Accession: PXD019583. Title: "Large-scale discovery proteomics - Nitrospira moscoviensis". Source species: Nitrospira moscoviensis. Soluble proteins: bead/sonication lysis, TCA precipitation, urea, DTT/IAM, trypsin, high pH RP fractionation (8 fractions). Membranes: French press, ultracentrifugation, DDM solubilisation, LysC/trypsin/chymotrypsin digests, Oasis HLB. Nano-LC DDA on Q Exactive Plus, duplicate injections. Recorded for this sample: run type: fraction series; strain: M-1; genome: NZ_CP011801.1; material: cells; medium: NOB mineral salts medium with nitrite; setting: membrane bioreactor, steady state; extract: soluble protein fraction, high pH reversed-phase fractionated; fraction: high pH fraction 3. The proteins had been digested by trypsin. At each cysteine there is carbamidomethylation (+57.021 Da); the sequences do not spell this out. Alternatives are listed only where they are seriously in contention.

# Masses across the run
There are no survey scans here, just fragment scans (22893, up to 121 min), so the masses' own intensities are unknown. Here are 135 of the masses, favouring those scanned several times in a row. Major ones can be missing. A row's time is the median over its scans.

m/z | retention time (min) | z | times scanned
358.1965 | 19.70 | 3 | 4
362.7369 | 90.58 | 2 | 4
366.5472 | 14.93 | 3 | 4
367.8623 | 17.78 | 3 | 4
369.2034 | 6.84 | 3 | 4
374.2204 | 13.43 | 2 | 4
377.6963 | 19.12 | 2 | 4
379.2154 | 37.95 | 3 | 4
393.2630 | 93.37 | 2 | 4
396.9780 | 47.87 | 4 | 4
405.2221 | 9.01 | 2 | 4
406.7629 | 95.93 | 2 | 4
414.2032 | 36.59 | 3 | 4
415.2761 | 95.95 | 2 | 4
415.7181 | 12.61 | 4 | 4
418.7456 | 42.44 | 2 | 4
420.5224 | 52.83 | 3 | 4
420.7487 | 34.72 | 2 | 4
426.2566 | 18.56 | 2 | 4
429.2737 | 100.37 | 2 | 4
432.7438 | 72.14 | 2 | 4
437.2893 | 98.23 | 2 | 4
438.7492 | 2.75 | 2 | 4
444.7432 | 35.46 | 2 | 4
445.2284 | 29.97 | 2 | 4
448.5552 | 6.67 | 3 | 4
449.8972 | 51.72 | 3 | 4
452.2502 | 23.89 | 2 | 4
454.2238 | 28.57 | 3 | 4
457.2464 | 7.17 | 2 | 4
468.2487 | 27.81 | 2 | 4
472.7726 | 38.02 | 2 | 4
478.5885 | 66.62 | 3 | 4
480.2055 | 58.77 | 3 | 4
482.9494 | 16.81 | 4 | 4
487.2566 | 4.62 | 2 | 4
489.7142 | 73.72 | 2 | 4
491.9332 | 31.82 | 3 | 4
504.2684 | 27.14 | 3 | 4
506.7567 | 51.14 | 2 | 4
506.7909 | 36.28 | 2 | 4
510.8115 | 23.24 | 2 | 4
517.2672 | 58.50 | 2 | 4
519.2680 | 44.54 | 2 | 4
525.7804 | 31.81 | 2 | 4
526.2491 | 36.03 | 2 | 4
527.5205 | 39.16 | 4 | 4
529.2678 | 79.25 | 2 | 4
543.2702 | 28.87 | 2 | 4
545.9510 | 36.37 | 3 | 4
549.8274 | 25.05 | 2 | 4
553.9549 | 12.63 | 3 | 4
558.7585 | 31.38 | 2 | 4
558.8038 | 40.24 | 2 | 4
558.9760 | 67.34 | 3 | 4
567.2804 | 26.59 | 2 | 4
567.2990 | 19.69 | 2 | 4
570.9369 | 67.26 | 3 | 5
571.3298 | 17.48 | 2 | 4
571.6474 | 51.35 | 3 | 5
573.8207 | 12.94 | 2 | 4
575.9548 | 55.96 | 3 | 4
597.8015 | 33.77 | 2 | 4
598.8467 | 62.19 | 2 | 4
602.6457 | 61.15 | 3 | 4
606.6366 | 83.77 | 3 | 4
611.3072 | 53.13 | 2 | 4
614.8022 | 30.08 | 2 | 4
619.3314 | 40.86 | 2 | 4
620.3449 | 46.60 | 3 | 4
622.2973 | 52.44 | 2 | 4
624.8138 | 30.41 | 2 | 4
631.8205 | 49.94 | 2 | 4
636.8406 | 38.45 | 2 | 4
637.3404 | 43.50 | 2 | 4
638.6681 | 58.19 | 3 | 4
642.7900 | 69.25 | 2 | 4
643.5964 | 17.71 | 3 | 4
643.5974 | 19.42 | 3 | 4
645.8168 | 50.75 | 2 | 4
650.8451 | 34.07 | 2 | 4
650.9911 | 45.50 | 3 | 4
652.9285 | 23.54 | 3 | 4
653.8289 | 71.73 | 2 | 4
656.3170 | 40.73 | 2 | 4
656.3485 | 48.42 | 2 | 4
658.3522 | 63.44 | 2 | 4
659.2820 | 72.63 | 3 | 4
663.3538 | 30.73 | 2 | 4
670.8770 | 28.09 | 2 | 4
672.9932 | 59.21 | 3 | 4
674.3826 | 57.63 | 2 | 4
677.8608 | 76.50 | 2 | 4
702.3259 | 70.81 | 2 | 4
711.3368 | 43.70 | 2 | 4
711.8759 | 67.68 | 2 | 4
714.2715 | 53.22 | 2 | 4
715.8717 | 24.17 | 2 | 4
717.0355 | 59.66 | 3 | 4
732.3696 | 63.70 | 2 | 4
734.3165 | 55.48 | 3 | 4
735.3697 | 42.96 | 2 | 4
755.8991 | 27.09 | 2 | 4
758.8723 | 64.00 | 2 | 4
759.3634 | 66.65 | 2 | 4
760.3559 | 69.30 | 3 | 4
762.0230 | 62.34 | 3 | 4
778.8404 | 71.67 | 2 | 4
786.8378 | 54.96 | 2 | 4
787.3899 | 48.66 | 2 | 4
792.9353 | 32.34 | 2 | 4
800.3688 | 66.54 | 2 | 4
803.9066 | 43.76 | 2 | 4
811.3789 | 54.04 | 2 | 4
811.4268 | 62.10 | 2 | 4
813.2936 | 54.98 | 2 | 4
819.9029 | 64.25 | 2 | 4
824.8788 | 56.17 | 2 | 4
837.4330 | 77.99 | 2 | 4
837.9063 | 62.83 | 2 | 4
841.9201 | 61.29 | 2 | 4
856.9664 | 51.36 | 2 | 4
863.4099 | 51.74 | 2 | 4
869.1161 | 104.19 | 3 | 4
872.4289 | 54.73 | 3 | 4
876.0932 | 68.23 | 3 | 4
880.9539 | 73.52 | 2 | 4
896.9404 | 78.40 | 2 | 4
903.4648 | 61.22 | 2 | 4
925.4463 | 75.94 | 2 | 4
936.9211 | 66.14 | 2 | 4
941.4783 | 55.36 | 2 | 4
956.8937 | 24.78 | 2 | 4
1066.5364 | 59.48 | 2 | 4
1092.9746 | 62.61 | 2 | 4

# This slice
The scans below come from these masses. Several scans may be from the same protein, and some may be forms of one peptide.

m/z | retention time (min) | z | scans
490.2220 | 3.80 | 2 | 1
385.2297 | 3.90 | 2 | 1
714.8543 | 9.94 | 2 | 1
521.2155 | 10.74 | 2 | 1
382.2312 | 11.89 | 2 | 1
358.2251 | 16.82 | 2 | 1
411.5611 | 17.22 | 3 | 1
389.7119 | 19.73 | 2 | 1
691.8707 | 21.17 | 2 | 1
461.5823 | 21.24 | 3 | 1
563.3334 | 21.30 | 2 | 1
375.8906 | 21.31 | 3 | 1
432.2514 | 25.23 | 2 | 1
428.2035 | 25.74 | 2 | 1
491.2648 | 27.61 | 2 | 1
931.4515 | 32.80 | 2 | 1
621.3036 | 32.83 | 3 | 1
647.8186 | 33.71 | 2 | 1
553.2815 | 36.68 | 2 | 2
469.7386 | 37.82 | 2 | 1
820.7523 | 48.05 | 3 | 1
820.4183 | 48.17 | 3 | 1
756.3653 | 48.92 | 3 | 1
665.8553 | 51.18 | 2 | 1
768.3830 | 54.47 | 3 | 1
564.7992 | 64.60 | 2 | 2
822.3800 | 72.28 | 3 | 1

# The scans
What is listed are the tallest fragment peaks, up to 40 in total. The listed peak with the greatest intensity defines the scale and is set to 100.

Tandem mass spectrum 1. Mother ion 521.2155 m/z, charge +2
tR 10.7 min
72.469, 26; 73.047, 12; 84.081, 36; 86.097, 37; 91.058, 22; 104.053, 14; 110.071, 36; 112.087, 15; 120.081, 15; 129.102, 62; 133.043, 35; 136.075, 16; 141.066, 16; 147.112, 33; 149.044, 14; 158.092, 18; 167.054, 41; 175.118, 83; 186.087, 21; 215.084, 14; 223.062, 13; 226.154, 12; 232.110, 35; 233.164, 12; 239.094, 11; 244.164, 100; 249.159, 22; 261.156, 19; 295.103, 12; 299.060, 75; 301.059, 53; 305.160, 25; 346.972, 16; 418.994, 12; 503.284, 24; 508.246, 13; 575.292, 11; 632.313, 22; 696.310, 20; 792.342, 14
Labelled peaks: [(175.12, "y1 +R"), (508.25, "y4 +VM[Oxidation]S"), (696.31, "y6 +GM"), (186.09, "b2 +AN"), (158.09, "a2"), (104.05, "Imm-M"), (112.09, "Imm-R-NH3"), (133.04, "Imm-C(cam)")]
Shortlist:
1) ANCGMVM[Oxidation]SR	likely, 80%
2) ANCGM[Oxidation]VMSR	unlikely, 20%
The fragments leave the site open.
From: Uncharacterized protein (NITMOv2_4834, A0A0K2GKQ2)

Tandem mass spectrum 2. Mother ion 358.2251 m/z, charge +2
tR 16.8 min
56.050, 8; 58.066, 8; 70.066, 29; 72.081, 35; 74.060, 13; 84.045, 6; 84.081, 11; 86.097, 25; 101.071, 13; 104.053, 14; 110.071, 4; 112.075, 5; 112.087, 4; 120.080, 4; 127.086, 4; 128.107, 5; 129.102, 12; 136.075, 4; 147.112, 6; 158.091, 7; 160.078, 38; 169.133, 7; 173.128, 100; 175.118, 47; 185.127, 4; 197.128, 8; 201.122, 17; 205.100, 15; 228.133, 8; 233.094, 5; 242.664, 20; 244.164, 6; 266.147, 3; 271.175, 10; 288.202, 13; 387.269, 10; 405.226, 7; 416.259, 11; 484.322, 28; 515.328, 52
Labelled peaks: [(175.12, "y1 +R"), (416.26, "y4 +VAA"), (515.33, "y5 +V"), (201.12, "b2 +TV"), (158.09, "y1-NH3"), (74.06, "a1"), (173.13, "a2"), (72.08, "Imm-V"), (112.09, "Imm-R-NH3")]
Shortlist:
1) TVVVAAR	probable, 85%
2) something unlisted	unlikely, 15%
From: Putative Mannose-1-phosphate guanylyltransferase (GDP) (NITMOv2_2993, A0A0K2GEL9)

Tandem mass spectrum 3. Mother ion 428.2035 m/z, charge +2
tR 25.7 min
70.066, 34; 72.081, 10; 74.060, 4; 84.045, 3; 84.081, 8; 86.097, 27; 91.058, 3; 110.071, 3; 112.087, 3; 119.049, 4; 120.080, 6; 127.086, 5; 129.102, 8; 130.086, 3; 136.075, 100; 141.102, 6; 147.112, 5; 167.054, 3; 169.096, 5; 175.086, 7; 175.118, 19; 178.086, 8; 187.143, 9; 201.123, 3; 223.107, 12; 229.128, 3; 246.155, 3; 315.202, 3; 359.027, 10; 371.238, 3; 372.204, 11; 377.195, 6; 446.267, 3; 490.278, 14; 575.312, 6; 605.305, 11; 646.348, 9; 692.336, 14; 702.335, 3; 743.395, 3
Labelled peaks: [(175.12, "y1 +R"), (246.16, "y2 +A"), (377.20, "y3 +M"), (490.28, "y4 +L"), (605.31, "y5 +D"), (692.34, "y6 +S"), (229.13, "y2-NH3"), (223.11, "a2"), (86.10, "Imm-L/I"), (112.09, "Imm-R-NH3"), (136.08, "Imm-Y")]
Shortlist:
1) YSDLMAR	confident, 99%
From: Lipopolysaccharide core biosynthesis glycosyltransferase KdtX (kdtX, A0A0K2GG56)

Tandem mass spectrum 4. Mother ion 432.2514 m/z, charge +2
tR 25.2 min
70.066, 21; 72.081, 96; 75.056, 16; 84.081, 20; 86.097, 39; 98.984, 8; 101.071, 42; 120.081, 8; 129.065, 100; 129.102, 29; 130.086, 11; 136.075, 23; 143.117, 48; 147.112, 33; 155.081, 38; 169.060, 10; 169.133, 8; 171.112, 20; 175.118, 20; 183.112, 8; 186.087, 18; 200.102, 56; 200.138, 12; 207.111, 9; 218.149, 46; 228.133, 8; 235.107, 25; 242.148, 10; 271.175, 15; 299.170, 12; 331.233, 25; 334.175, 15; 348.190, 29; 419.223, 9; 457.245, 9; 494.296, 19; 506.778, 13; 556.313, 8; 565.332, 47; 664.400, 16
Labelled peaks: [(147.11, "y1 +K"), (218.15, "y2 +A"), (331.23, "y3 +L"), (494.30, "y4 +Y"), (565.33, "y5 +A"), (664.40, "y6 +V"), (129.07, "b2 +AG"), (200.10, "b3 +A"), (299.17, "b4 +V"), (129.10, "y1-H2O"), (130.09, "y1-NH3"), (200.14, "y2-H2O"), (101.07, "a2"), (271.18, "a4"), (143.12, "internal-AV-CO"), (171.11, "internal-AV"), (207.11, "internal-AY-CO"), (228.13, "internal-GAV"), (235.11, "internal-AY"), (242.15, "internal-AVA"), (334.18, "internal-VAY"), (348.19, "internal-AYL"), (72.08, "Imm-V"), (84.08, "Imm-K-NH3"), (86.10, "Imm-L/I"), (136.08, "Imm-Y")]
Shortlist:
1) AGAVAYLAK	confident, 99%
From: Putative Fimbriae Z protein (NITMOv2_3919, A0A0K2GHG9)

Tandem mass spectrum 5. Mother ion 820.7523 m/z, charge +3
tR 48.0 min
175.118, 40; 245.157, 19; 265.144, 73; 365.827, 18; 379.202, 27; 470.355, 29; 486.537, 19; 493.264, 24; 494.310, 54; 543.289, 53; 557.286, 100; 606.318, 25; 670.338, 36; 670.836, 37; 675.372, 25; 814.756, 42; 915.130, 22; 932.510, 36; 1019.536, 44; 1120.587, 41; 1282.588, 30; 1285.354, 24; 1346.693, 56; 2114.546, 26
Labelled peaks: [(175.12, "y1 +R"), (675.37, "y6"), (932.51, "y9 +GTV"), (1019.54, "y10 +S"), (1120.59, "y11 +T"), (1346.69, "y13 +PE"), (265.14, "b4++"), (379.20, "b6++ +VE"), (557.29, "b9++ +INE"), (670.34, "b11++ +PE"), (814.76, "precursor-NH3+++"), (670.84, "b11++ isotope")]
Shortlist:
1) RRTDVEINEPETSGTVLSNVSR as its M+1 isotope	probable, 90%
From: IPT/TIG domain-containing protein (NITMOv2_2480, A0A0K2GD69)

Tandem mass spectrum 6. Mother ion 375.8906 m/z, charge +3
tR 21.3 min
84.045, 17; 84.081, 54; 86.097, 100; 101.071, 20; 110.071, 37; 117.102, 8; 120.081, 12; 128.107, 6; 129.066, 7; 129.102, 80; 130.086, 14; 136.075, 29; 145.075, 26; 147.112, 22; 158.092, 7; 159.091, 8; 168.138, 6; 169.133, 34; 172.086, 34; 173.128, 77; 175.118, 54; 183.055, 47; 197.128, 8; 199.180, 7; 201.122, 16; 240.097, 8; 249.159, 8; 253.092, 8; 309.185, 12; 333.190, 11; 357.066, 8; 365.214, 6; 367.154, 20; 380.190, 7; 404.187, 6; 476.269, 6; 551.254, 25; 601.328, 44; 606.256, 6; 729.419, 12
Labelled peaks: [(175.12, "y1 +R"), (601.33, "y5"), (729.42, "y6 +K"), (365.21, "y6++"), (309.19, "y8+++ +PV"), (201.12, "b2 +TV"), (158.09, "y1-NH3"), (173.13, "a2"), (84.05, "Imm-E-H2O"), (84.08, "Imm-K-NH3"), (86.10, "Imm-L/I")]
Shortlist:
1) TVPVKPESLR	probable, 90%
From: Uncharacterized protein (NITMOv2_4834, A0A0K2GKQ2)

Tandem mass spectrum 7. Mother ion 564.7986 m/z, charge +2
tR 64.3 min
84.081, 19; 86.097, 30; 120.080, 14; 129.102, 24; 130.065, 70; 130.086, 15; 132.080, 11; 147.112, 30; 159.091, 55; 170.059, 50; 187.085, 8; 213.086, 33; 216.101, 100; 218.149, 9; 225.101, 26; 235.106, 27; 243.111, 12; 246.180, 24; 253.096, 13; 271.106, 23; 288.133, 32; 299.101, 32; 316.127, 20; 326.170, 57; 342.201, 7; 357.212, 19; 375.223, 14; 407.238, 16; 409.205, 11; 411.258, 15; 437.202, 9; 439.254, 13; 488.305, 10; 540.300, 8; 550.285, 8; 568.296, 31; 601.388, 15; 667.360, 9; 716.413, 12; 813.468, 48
Labelled peaks: [(147.11, "y1 +K"), (246.18, "y2 +V"), (375.22, "y3 +E"), (488.31, "y4 +I"), (601.39, "y5 +L"), (716.41, "y6 +D"), (813.47, "y7 +P"), (407.24, "y7++"), (316.13, "b2 +WE"), (129.10, "y1-H2O"), (130.09, "y1-NH3"), (357.21, "y3-H2O"), (288.13, "a2"), (326.17, "internal-PDL"), (342.20, "internal-DLI"), (439.25, "internal-PDLI"), (568.30, "internal-PDLIE"), (667.36, "internal-PDLIEV"), (84.08, "Imm-K-NH3"), (86.10, "Imm-L/I"), (159.09, "Imm-W")]
Shortlist:
1) WEPDLIEVK	confident, 99%
From: IPT/TIG domain-containing protein (NITMOv2_2480, A0A0K2GD69)

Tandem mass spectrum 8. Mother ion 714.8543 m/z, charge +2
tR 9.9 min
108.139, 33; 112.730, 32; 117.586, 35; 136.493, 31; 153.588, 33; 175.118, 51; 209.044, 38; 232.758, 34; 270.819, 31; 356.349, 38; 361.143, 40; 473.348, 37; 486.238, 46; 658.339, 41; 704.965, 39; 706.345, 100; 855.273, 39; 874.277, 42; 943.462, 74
Labelled peaks: [(175.12, "y1 +R"), (658.34, "y5"), (943.46, "y8 +PTS"), (486.24, "b5"), (706.35, "precursor-NH3++")]
Shortlist:
1) GGTNRPTSFAHQR	probable, 90%
From: Uncharacterized protein (NITMOv2_4834, A0A0K2GKQ2)

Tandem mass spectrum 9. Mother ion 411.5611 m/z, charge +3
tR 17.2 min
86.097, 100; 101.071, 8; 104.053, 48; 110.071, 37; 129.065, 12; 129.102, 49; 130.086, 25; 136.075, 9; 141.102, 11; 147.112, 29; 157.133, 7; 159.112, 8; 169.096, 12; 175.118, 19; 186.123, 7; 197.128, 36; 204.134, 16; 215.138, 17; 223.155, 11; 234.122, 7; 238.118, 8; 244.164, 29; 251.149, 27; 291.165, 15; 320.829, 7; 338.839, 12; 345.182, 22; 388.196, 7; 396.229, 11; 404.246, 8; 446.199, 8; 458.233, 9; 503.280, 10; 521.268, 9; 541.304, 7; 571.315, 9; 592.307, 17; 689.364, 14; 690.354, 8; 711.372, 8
Labelled peaks: [(147.11, "y1 +K"), (204.13, "y2 +G"), (291.17, "y3 +S"), (404.25, "y4 +I"), (541.30, "y5 +H"), (396.23, "y7++ +HL"), (129.10, "y1-H2O"), (130.09, "y1-NH3"), (186.12, "y2-H2O"), (215.14, "a2"), (86.10, "Imm-L/I"), (101.07, "Imm-Q"), (110.07, "Imm-H")]
Shortlist:
1) EIAQHLHISGK	confident, 99%
From: Putative Fimbriae Z protein (NITMOv2_3919, A0A0K2GHG9)

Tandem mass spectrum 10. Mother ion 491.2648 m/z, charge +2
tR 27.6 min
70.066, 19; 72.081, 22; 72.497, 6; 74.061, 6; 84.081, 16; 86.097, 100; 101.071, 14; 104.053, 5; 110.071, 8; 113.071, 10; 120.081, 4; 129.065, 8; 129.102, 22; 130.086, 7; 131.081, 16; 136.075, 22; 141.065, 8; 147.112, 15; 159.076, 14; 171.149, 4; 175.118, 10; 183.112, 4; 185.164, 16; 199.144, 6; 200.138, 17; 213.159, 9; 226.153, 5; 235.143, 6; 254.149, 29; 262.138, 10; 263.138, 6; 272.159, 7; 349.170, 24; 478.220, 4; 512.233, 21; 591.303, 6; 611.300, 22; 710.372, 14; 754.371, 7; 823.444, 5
Labelled peaks: [(147.11, "y1 +K"), (262.14, "y2 +D"), (349.17, "y3 +S"), (512.23, "y4 +Y"), (611.30, "y5 +V"), (710.37, "y6 +V"), (159.08, "b2 +GT"), (272.16, "b3 +L"), (129.10, "y1-H2O"), (130.09, "y1-NH3"), (141.07, "b2-H2O"), (254.15, "b3-H2O"), (131.08, "a2"), (171.15, "internal-VV-CO"), (185.16, "internal-LV-CO"), (199.14, "internal-VV"), (213.16, "internal-LV"), (235.14, "internal-VY-CO"), (263.14, "internal-VY"), (72.08, "Imm-V"), (74.06, "Imm-T"), (84.08, "Imm-K-NH3"), (86.10, "Imm-L/I"), (136.08, "Imm-Y")]
Shortlist:
1) GTLVVYSDK	confident, 99%
From: Organic solvent tolerance-like N-terminal domain-containing protein (NITMOv2_1236, A0A0K2G9X0)

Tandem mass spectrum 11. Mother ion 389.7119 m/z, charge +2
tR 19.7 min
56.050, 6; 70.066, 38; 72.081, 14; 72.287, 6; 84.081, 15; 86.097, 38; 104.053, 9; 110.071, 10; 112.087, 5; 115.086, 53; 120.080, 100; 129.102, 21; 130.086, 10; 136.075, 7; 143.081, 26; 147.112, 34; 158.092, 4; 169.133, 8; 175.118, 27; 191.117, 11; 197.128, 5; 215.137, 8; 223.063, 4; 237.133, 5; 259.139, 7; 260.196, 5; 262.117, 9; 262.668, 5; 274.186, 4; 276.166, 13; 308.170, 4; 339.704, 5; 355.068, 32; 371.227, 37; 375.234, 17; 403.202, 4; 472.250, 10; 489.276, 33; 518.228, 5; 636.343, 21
Labelled peaks: [(175.12, "y1 +R"), (276.17, "y2 +T"), (375.23, "y3 +V"), (489.28, "y4 +N"), (636.34, "y5 +F"), (143.08, "b2 +AA"), (158.09, "y1-NH3"), (259.14, "y2-NH3"), (472.25, "y4-NH3"), (115.09, "a2"), (262.12, "internal-FN"), (72.08, "Imm-V"), (112.09, "Imm-R-NH3"), (120.08, "Imm-F")]
Shortlist:
1) AAFNVTR	confident, 99%
From: Uncharacterized protein (NITMOv2_4834, A0A0K2GKQ2)

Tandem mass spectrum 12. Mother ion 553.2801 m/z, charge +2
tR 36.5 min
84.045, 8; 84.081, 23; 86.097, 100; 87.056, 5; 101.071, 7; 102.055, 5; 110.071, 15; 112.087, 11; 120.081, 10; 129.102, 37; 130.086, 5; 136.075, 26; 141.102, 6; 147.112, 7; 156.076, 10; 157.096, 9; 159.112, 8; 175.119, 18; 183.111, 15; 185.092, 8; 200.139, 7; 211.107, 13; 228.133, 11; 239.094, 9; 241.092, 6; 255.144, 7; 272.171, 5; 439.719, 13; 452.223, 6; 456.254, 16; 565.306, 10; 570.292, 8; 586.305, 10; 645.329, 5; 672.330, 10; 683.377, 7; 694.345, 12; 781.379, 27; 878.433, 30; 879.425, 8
Labelled peaks: [(175.12, "y1 +R"), (452.22, "y3 +NY"), (565.31, "y4 +I"), (694.35, "y5 +E"), (781.38, "y6 +S"), (878.43, "y7 +P"), (439.72, "y7++"), (228.13, "b2 +LN"), (211.11, "b2-NH3"), (200.14, "a2"), (157.10, "internal-PS-CO"), (185.09, "internal-PS"), (84.05, "Imm-E-H2O"), (86.10, "Imm-L/I"), (87.06, "Imm-N"), (102.06, "Imm-E"), (112.09, "Imm-R-NH3"), (136.08, "Imm-Y")]
Shortlist:
1) LNPSEINYR	probable, 90%
From: S-methyl-5'-thioadenosine phosphorylase (mtnP, A0A0K2GHH8)

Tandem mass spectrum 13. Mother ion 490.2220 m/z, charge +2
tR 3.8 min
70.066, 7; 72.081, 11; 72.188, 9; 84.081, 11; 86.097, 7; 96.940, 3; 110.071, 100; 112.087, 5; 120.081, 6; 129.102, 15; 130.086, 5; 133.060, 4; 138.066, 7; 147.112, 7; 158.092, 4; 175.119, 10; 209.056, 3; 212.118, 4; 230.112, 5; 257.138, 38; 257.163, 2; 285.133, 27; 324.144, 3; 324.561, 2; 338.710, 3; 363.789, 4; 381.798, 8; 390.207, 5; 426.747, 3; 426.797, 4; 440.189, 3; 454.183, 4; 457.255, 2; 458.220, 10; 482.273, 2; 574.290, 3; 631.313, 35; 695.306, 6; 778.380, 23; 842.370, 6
Labelled peaks: [(175.12, "y1 +R"), (390.21, "y4 +AGS"), (695.31, "y7 +GM[Oxidation]T"), (842.37, "y8 +F"), (285.13, "b2 +HF"), (158.09, "y1-NH3"), (574.29, "y6-CH4SO"), (631.31, "y7-CH4SO"), (778.38, "y8-CH4SO"), (324.14, "b3-H2O"), (257.14, "a2"), (458.22, "precursor-CH4SO++"), (230.11, "internal-TAG"), (110.07, "Imm-H"), (112.09, "Imm-R-NH3"), (120.08, "Imm-F")]
Shortlist:
1) HFGM[Oxidation]TAGSR	confident, 99%
From: IPT/TIG domain-containing protein (NITMOv2_2480, A0A0K2GD69)

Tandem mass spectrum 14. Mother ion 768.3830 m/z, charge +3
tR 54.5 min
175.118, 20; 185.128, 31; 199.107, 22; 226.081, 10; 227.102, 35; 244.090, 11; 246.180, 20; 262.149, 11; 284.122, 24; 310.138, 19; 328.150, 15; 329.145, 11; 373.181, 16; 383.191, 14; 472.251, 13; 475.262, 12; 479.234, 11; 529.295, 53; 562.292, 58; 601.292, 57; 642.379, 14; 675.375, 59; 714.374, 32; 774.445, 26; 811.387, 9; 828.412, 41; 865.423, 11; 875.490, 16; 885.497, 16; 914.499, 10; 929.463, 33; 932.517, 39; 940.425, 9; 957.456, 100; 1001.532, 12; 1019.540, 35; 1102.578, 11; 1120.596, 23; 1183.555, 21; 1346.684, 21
Labelled peaks: [(175.12, "y1 +R"), (262.15, "y2 +S"), (475.26, "y4 +NV"), (562.29, "y5 +S"), (675.38, "y6 +L"), (774.45, "y7 +V"), (875.49, "y8 +T"), (932.52, "y9 +G"), (1019.54, "y10 +S"), (1120.60, "y11 +T"), (1346.68, "y13 +PE"), (373.18, "b3 +RTD"), (472.25, "b4 +V"), (601.29, "b5 +E"), (714.37, "b6 +I"), (828.41, "b7 +N"), (957.46, "b8 +E"), (479.23, "b8++"), (1183.56, "b10 +PE"), (914.50, "y9-H2O"), (1001.53, "y10-H2O"), (1102.58, "y11-H2O"), (811.39, "b7-NH3"), (940.43, "b8-NH3"), (929.46, "a8"), (199.11, "internal-EP-CO"), (226.08, "internal-NE-H2O"), (227.10, "internal-EP"), (244.09, "internal-NE"), (310.14, "internal-PET-H2O"), (328.15, "internal-PET")]
Shortlist:
1) RTDVEINEPETSGTVLSNVSR	confident, 99%
From: IPT/TIG domain-containing protein (NITMOv2_2480, A0A0K2GD69)

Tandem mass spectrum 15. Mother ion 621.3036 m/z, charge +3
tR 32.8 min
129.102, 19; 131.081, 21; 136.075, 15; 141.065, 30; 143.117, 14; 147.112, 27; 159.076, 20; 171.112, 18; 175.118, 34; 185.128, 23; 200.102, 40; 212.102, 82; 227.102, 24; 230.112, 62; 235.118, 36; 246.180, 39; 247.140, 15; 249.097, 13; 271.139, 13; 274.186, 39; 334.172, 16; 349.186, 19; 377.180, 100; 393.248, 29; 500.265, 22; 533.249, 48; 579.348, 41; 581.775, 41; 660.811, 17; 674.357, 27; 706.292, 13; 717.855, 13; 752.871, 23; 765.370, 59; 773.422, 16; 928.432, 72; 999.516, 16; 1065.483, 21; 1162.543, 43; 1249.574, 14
Labelled peaks: [(175.12, "y1 +R"), (274.19, "y2 +V"), (765.37, "y7"), (928.43, "y8 +Y"), (1065.48, "y9 +H"), (533.25, "y9++"), (1162.54, "y10 +P"), (581.78, "y10++"), (1249.57, "y11 +S"), (660.81, "y12++ +A"), (752.87, "y14++ +AL"), (159.08, "b2 +GT"), (230.11, "b3 +A"), (141.07, "b2-H2O"), (212.10, "b3-H2O"), (131.08, "a2"), (185.13, "internal-AL"), (200.10, "internal-AQ"), (235.12, "internal-PH"), (271.14, "internal-AQA"), (136.08, "Imm-Y")]
Shortlist:
1) GTAQALASPHYSTSSEVR	confident, 99%
From: Putative Universal stress protein (NITMOv2_3935, A0A0K2GH84)

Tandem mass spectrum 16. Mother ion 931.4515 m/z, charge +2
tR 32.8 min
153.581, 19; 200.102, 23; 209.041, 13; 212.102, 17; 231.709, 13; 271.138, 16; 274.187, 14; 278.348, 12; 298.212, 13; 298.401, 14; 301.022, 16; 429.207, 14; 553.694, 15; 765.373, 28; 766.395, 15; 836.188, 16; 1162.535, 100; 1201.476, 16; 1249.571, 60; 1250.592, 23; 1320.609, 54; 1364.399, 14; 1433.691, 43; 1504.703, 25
The same neutral mass as scan 15, in a different charge state and at about the same time. Recurring here: scan 15's y2, y7, y10 and y11.
Labelled peaks: [(274.19, "y2 +VR"), (765.37, "y7"), (1162.54, "y10 +PHY"), (1249.57, "y11 +S"), (1320.61, "y12 +A"), (1433.69, "y13 +L"), (429.21, "b5"), (212.10, "b3-H2O"), (200.10, "internal-AQ"), (271.14, "internal-AQA")]
Shortlist:
1) GTAQALASPHYSTSSEVR	probable, 90%
From: Putative Universal stress protein (NITMOv2_3935, A0A0K2GH84)

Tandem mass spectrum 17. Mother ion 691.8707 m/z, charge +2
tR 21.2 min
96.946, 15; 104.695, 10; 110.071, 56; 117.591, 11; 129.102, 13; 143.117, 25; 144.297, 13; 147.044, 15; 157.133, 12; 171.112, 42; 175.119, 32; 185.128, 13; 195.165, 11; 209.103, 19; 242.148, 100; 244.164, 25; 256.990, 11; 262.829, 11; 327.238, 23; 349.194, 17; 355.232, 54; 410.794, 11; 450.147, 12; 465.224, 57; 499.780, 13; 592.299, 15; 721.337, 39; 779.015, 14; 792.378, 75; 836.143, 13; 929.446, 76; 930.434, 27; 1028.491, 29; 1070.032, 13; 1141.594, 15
Labelled peaks: [(175.12, "y1 +R"), (592.30, "y6"), (721.34, "y7 +E"), (792.38, "y8 +A"), (929.45, "y9 +H"), (465.22, "y9++"), (1028.49, "y10 +V"), (1141.59, "y11 +L"), (171.11, "b2 +AV"), (242.15, "b3 +A"), (355.23, "b4 +L"), (143.12, "a2"), (327.24, "a4"), (157.13, "internal-AL-CO"), (185.13, "internal-AL"), (209.10, "internal-HA"), (110.07, "Imm-H")]
Shortlist:
1) AVALVHAETSTGAR	confident, 99%
From: Purine catabolism protein PucG (pucG, A0A0K2G960)

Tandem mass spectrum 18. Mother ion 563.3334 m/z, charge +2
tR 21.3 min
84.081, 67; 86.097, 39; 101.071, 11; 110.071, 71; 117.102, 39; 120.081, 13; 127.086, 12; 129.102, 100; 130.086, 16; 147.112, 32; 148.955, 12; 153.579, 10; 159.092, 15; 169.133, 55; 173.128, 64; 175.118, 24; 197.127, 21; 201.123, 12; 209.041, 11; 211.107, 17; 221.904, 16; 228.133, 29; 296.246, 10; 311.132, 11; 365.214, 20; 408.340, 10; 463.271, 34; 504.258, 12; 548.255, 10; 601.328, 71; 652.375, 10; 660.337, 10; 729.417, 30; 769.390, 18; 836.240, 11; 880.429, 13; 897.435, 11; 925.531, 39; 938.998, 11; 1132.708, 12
The same neutral mass as scan 6, at another charge and at about the same time. The peaks in common include that scan's b2, y1, y5, y6 and y6++.
Labelled peaks: [(175.12, "y1 +R"), (601.33, "y5"), (729.42, "y6 +K"), (365.21, "y6++"), (925.53, "y8 +PV"), (463.27, "y8++"), (201.12, "b2 +TV"), (173.13, "a2"), (84.08, "Imm-K-NH3"), (86.10, "Imm-L/I")]
Shortlist:
1) TVPVKPESLR	probable, 90%
From: Uncharacterized protein (NITMOv2_4834, A0A0K2GKQ2)

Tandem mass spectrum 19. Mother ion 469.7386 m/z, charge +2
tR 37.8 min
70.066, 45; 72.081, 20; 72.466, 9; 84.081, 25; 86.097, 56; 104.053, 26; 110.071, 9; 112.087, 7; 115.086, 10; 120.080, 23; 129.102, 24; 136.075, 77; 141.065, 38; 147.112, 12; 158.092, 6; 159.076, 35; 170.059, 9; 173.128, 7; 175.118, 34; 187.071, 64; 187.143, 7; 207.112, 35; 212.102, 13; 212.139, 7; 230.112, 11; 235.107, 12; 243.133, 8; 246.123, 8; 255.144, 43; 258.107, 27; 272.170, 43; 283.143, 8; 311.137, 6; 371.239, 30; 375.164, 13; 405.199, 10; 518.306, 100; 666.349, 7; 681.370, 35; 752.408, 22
Labelled peaks: [(175.12, "y1 +R"), (272.17, "y2 +P"), (371.24, "y3 +V"), (518.31, "y4 +F"), (681.37, "y5 +Y"), (752.41, "y6 +A"), (187.07, "b2 +AD"), (258.11, "b3 +A"), (158.09, "y1-NH3"), (255.14, "y2-NH3"), (159.08, "a2"), (230.11, "a3"), (207.11, "internal-AY-CO"), (235.11, "internal-AY"), (283.14, "internal-YF-CO"), (311.14, "internal-YF"), (70.07, "Imm-P"), (72.08, "Imm-V"), (112.09, "Imm-R-NH3"), (120.08, "Imm-F"), (136.08, "Imm-Y")]
Shortlist:
1) ADAYFVPR	confident, 99%
From: Lipopolysaccharide core biosynthesis glycosyltransferase KdtX (kdtX, A0A0K2GG56)

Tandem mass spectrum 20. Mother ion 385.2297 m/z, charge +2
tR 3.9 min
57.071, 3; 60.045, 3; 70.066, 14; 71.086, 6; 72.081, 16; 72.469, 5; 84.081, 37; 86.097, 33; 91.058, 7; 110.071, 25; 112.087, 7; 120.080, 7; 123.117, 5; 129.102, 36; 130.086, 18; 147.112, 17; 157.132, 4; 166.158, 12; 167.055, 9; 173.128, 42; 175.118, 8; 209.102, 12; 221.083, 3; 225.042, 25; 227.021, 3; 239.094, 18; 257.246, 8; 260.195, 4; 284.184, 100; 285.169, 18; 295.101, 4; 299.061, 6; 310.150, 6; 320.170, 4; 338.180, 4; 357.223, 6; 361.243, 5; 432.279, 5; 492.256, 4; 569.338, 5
Labelled peaks: [(147.11, "y1 +K"), (260.20, "y2 +L"), (361.24, "y3 +T"), (432.28, "y4 +A"), (569.34, "y5 +H"), (285.17, "y5++"), (338.18, "b3 +SIH"), (129.10, "y1-H2O"), (130.09, "y1-NH3"), (320.17, "b3-H2O"), (492.26, "b5-H2O"), (60.05, "a1"), (173.13, "a2"), (310.15, "internal-HAT"), (84.08, "Imm-K-NH3"), (86.10, "Imm-L/I"), (110.07, "Imm-H")]
Shortlist:
1) SIHATLK	confident, 99%
From: Uncharacterized protein (NITMOv2_4834, A0A0K2GKQ2)

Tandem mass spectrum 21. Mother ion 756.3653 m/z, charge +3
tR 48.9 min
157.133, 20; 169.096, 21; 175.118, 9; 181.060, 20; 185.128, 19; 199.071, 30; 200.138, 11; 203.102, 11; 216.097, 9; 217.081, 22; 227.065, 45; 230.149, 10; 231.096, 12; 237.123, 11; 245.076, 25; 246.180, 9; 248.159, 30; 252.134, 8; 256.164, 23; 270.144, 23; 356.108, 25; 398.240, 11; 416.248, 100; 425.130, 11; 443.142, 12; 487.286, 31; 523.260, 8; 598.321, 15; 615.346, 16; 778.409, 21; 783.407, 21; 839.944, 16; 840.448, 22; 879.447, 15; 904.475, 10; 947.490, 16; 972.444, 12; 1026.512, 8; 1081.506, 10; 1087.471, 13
Labelled peaks: [(248.16, "y2 +TK"), (416.25, "y4 +PA"), (487.29, "y5 +A"), (615.35, "y6 +Q"), (778.41, "y7 +Y"), (879.45, "y8 +T"), (1026.51, "y9 +F"), (783.41, "y14++"), (839.94, "y15++ +L"), (947.49, "y17++ +SQ"), (245.08, "b2 +ED"), (972.44, "b8"), (230.15, "y2-H2O"), (398.24, "y4-H2O"), (598.32, "y6-NH3"), (227.07, "b2-H2O"), (356.11, "b3-H2O"), (443.14, "b4-H2O"), (217.08, "a2"), (169.10, "internal-PA"), (216.10, "internal-SQ"), (252.13, "internal-PAT-H2O"), (270.14, "internal-PAT"), (840.45, "y15++ isotope")]
Shortlist:
1) EDESQLNRPATFTYQAPATK	confident, 99%
From: Uncharacterized protein (NITMOv2_4834, A0A0K2GKQ2)

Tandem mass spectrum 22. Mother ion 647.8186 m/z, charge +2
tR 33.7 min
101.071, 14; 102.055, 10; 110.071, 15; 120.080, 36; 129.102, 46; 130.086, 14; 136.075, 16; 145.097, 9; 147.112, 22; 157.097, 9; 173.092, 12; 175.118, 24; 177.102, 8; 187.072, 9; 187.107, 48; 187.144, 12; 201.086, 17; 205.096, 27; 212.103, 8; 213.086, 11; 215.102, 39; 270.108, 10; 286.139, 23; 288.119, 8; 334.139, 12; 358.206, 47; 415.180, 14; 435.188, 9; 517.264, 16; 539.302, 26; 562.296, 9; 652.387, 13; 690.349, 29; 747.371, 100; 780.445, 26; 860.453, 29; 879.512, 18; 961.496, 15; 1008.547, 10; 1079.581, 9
Labelled peaks: [(175.12, "y1 +R"), (562.30, "y5"), (690.35, "y7 +GA"), (747.37, "y8 +G"), (860.45, "y9 +L"), (961.50, "y10 +T"), (205.10, "b2 +FG"), (334.14, "b3 +E"), (435.19, "b4 +T"), (177.10, "a2"), (270.11, "internal-GET-H2O"), (288.12, "internal-GET"), (101.07, "Imm-Q"), (102.06, "Imm-E"), (120.08, "Imm-F")]
Shortlist:
1) FGETLGGASAQTR	confident, 99%
From: Histidine kinase (NITMOv2_2557, A0A0K2GDE2)
Further peaks fit a co-eluting peptide: DVAEVQIGHAVR, 2+, precursor 647.35. Ions: b2 215.10, b3 286.14, b4 415.18, y5 539.30, y6 652.39, y7 780.45, y8 879.51, y9 1008.55

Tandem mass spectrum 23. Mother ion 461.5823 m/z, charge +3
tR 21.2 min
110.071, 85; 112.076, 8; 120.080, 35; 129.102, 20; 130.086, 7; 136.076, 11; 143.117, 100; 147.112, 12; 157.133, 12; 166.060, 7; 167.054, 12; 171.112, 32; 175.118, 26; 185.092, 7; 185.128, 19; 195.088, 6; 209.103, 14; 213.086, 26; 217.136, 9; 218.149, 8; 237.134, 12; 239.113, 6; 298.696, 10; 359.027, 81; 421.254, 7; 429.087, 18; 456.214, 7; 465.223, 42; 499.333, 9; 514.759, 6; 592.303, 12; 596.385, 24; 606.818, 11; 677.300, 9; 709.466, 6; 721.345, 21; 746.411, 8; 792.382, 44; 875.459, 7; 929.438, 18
The same neutral mass as scan 17, in a different charge state and at about the same time. The peaks in common include that scan's b2, y1, y6, y7, y8, y9 and y9++.
Labelled peaks: [(175.12, "y1 +R"), (592.30, "y6"), (721.35, "y7 +E"), (792.38, "y8 +A"), (929.44, "y9 +H"), (465.22, "y9++"), (514.76, "y10++ +V"), (606.82, "y12++ +AL"), (171.11, "b2 +AV"), (456.21, "y9-H2O++"), (143.12, "a2"), (157.13, "internal-AL-CO"), (185.13, "internal-AL"), (209.10, "internal-HA"), (237.13, "internal-VH"), (421.25, "internal-ALVH"), (110.07, "Imm-H")]
Shortlist:
1) AVALVHAETSTGAR	confident, 99%
From: Purine catabolism protein PucG (pucG, A0A0K2G960)

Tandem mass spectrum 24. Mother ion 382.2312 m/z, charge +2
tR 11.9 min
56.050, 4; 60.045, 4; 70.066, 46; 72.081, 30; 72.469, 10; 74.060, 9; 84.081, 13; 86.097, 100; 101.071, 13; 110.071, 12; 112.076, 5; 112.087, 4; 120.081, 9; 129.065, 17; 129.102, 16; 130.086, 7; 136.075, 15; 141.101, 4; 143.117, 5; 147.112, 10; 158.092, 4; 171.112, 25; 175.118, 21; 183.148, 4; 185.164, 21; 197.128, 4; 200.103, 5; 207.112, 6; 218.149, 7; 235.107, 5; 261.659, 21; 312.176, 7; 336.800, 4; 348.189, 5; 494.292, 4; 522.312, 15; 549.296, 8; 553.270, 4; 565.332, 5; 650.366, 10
Labelled peaks: [(175.12, "y1 +R"), (312.18, "y2 +H"), (522.31, "y4 +PL"), (261.66, "y4++"), (650.37, "y6 +GA"), (171.11, "b2 +LG"), (158.09, "y1-NH3"), (143.12, "a2"), (101.07, "internal-GA-CO"), (129.07, "internal-GA"), (70.07, "Imm-P"), (86.10, "Imm-L/I"), (110.07, "Imm-H"), (112.09, "Imm-R-NH3")]
Shortlist:
1) LGAPLHR	confident, 98%
From: S-methyl-5'-thioadenosine phosphorylase (mtnP, A0A0K2GHH8)

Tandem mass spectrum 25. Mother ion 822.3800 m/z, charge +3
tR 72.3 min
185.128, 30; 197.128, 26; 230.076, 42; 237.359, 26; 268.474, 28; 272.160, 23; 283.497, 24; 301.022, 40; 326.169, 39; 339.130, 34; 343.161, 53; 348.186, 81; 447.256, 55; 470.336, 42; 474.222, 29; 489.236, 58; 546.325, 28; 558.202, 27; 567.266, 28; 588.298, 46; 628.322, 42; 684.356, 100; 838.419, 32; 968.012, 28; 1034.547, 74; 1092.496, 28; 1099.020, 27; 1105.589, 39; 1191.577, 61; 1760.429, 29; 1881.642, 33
Labelled peaks: [(348.19, "y3 +SNK"), (447.26, "y4 +V"), (546.33, "y5 +V"), (1034.55, "y9"), (1105.59, "y10 +A"), (185.13, "b2 +LA"), (272.16, "b3 +S"), (474.22, "b5 +SD"), (684.36, "b7 +PL"), (326.17, "internal-DPL"), (489.24, "internal-PVEY"), (588.30, "internal-PVEYV")]
Shortlist:
1) LASSDPLPDGSCCAPVEYVVSNK	probable, 90%
From: IPT/TIG domain-containing protein (NITMOv2_2480, A0A0K2GD69)

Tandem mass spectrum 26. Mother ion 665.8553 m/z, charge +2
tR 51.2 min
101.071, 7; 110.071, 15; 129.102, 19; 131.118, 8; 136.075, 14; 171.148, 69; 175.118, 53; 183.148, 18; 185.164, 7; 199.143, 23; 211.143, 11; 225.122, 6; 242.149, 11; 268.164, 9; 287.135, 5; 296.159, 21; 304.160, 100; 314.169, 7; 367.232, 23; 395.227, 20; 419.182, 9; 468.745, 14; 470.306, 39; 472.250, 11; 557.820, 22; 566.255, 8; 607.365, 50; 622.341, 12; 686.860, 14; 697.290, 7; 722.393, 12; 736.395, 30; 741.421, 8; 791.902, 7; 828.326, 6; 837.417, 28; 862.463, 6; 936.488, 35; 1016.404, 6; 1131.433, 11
Labelled peaks: [(175.12, "y1 +R"), (470.31, "y4 +PVV"), (607.37, "y5 +H"), (722.39, "y6 +D"), (837.42, "y7 +D"), (936.49, "y8 +V"), (468.75, "y8++"), (296.16, "b3 +[Gln->pyro-Glu]-QAL"), (395.23, "b4 +V"), (268.16, "a3"), (367.23, "a4"), (314.17, "internal-VVD"), (101.07, "Imm-Q"), (110.07, "Imm-H")]
Shortlist:
1) [Gln->pyro-Glu]-QALVVDDHPVVR	confident, 98%
From: Putative Fimbriae Z protein (NITMOv2_3919, A0A0K2GHG9)

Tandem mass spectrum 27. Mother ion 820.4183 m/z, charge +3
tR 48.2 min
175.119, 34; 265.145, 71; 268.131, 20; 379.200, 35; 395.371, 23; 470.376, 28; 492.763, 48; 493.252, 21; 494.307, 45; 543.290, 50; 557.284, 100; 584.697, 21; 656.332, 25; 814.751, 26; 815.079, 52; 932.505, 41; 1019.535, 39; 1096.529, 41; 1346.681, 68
Against scan 14, this peptide measures about 156.11 Da heavier. The peaks in common include scan 14's y1, y9, y10 and y13. Moved by the same mass, divided by the ion's charge: that scan's b8++ to 557.28 (b9++ here).
Labelled peaks: [(175.12, "y1 +R"), (932.51, "y9"), (1019.54, "y10 +S"), (1346.68, "y13 +PET"), (265.15, "b4++"), (379.20, "b6++ +VE"), (492.76, "b8++ +IN"), (557.28, "b9++ +E"), (1096.53, "b9-NH3"), (814.75, "precursor-NH3+++"), (815.08, "precursor-NH3+++ isotope")]
Shortlist:
1) RRTDVEINEPETSGTVLSNVSR	probable, 90%
From: IPT/TIG domain-containing protein (NITMOv2_2480, A0A0K2GD69)

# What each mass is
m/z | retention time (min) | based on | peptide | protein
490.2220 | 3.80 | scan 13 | HFGM[Oxidation]TAGSR | IPT/TIG domain-containing protein (A0A0K2GD69)
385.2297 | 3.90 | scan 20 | SIHATLK | Uncharacterized protein (A0A0K2GKQ2)
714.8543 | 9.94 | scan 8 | GGTNRPTSFAHQR | Uncharacterized protein (A0A0K2GKQ2)
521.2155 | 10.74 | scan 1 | ANCGMVM[Oxidation]SR (site uncertain) | Uncharacterized protein (A0A0K2GKQ2)
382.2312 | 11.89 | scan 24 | LGAPLHR | mtnP
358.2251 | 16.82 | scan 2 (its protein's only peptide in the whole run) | TVVVAAR | Putative Mannose-1-phosphate guanylyltransferase (GDP) (A0A0K2GEL9) (rests on one peptide)
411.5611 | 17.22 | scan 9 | EIAQHLHISGK | Putative Fimbriae Z protein (A0A0K2GHG9)
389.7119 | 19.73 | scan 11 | AAFNVTR | Uncharacterized protein (A0A0K2GKQ2)
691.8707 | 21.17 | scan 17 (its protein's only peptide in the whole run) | AVALVHAETSTGAR | pucG (rests on one peptide)
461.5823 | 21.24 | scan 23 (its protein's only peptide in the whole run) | AVALVHAETSTGAR | pucG (rests on one peptide)
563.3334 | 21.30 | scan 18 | TVPVKPESLR | Uncharacterized protein (A0A0K2GKQ2)
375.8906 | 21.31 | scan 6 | TVPVKPESLR | Uncharacterized protein (A0A0K2GKQ2)
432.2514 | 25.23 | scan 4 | AGAVAYLAK | Putative Fimbriae Z protein (A0A0K2GHG9)
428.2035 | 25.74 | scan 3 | YSDLMAR | kdtX
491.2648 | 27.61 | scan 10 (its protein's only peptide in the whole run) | GTLVVYSDK | Organic solvent tolerance-like N-terminal domain-containing protein (A0A0K2G9X0) (rests on one peptide)
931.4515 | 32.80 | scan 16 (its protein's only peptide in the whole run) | GTAQALASPHYSTSSEVR | Putative Universal stress protein (A0A0K2GH84) (rests on one peptide)
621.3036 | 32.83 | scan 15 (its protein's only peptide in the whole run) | GTAQALASPHYSTSSEVR | Putative Universal stress protein (A0A0K2GH84) (rests on one peptide)
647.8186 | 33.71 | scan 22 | FGETLGGASAQTR | Histidine kinase (A0A0K2GDE2)
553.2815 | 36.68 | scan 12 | LNPSEINYR | mtnP
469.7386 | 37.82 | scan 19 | ADAYFVPR | kdtX
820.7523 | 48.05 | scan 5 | RRTDVEINEPETSGTVLSNVSR as its M+1 isotope | IPT/TIG domain-containing protein (A0A0K2GD69)
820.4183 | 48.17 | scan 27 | RRTDVEINEPETSGTVLSNVSR | IPT/TIG domain-containing protein (A0A0K2GD69)
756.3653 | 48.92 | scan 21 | EDESQLNRPATFTYQAPATK | Uncharacterized protein (A0A0K2GKQ2)
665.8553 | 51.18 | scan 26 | [Gln->pyro-Glu]-QALVVDDHPVVR | Putative Fimbriae Z protein (A0A0K2GHG9)
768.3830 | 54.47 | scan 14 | RTDVEINEPETSGTVLSNVSR | IPT/TIG domain-containing protein (A0A0K2GD69)
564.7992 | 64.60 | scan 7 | WEPDLIEVK | IPT/TIG domain-containing protein (A0A0K2GD69)
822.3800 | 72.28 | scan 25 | LASSDPLPDGSCCAPVEYVVSNK | IPT/TIG domain-containing protein (A0A0K2GD69)

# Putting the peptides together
- Scans 1, 6, 8, 11, 18, 20 and 21: 6 peptides of Uncharacterized protein (NITMOv2_4834, A0A0K2GKQ2). These scans cover residues 81-90, 293-299, 322-334, 458-477, 654-660 and 694-702 of its 725 residues.
- Scans 3 and 19: 2 peptides of Lipopolysaccharide core biosynthesis glycosyltransferase KdtX (kdtX, A0A0K2GG56). These scans cover residues 102-109 and 180-186 of its 247 residues.
- Scans 4, 9 and 26: 3 peptides of Putative Fimbriae Z protein (NITMOv2_3919, A0A0K2GHG9). These scans cover residues 3-14, 96-104 and 153-163 of its 195 residues.
- Scans 5, 7, 13, 14, 25 and 27: 5 peptides of IPT/TIG domain-containing protein (NITMOv2_2480, A0A0K2GD69). These scans cover residues 71-79, 130-138, 183-205 and 447-468 of its 568 residues.
- Scans 12 and 24: 2 peptides of S-methyl-5'-thioadenosine phosphorylase (mtnP, A0A0K2GHH8). These scans cover residues 67-75 and 154-160 of its 299 residues.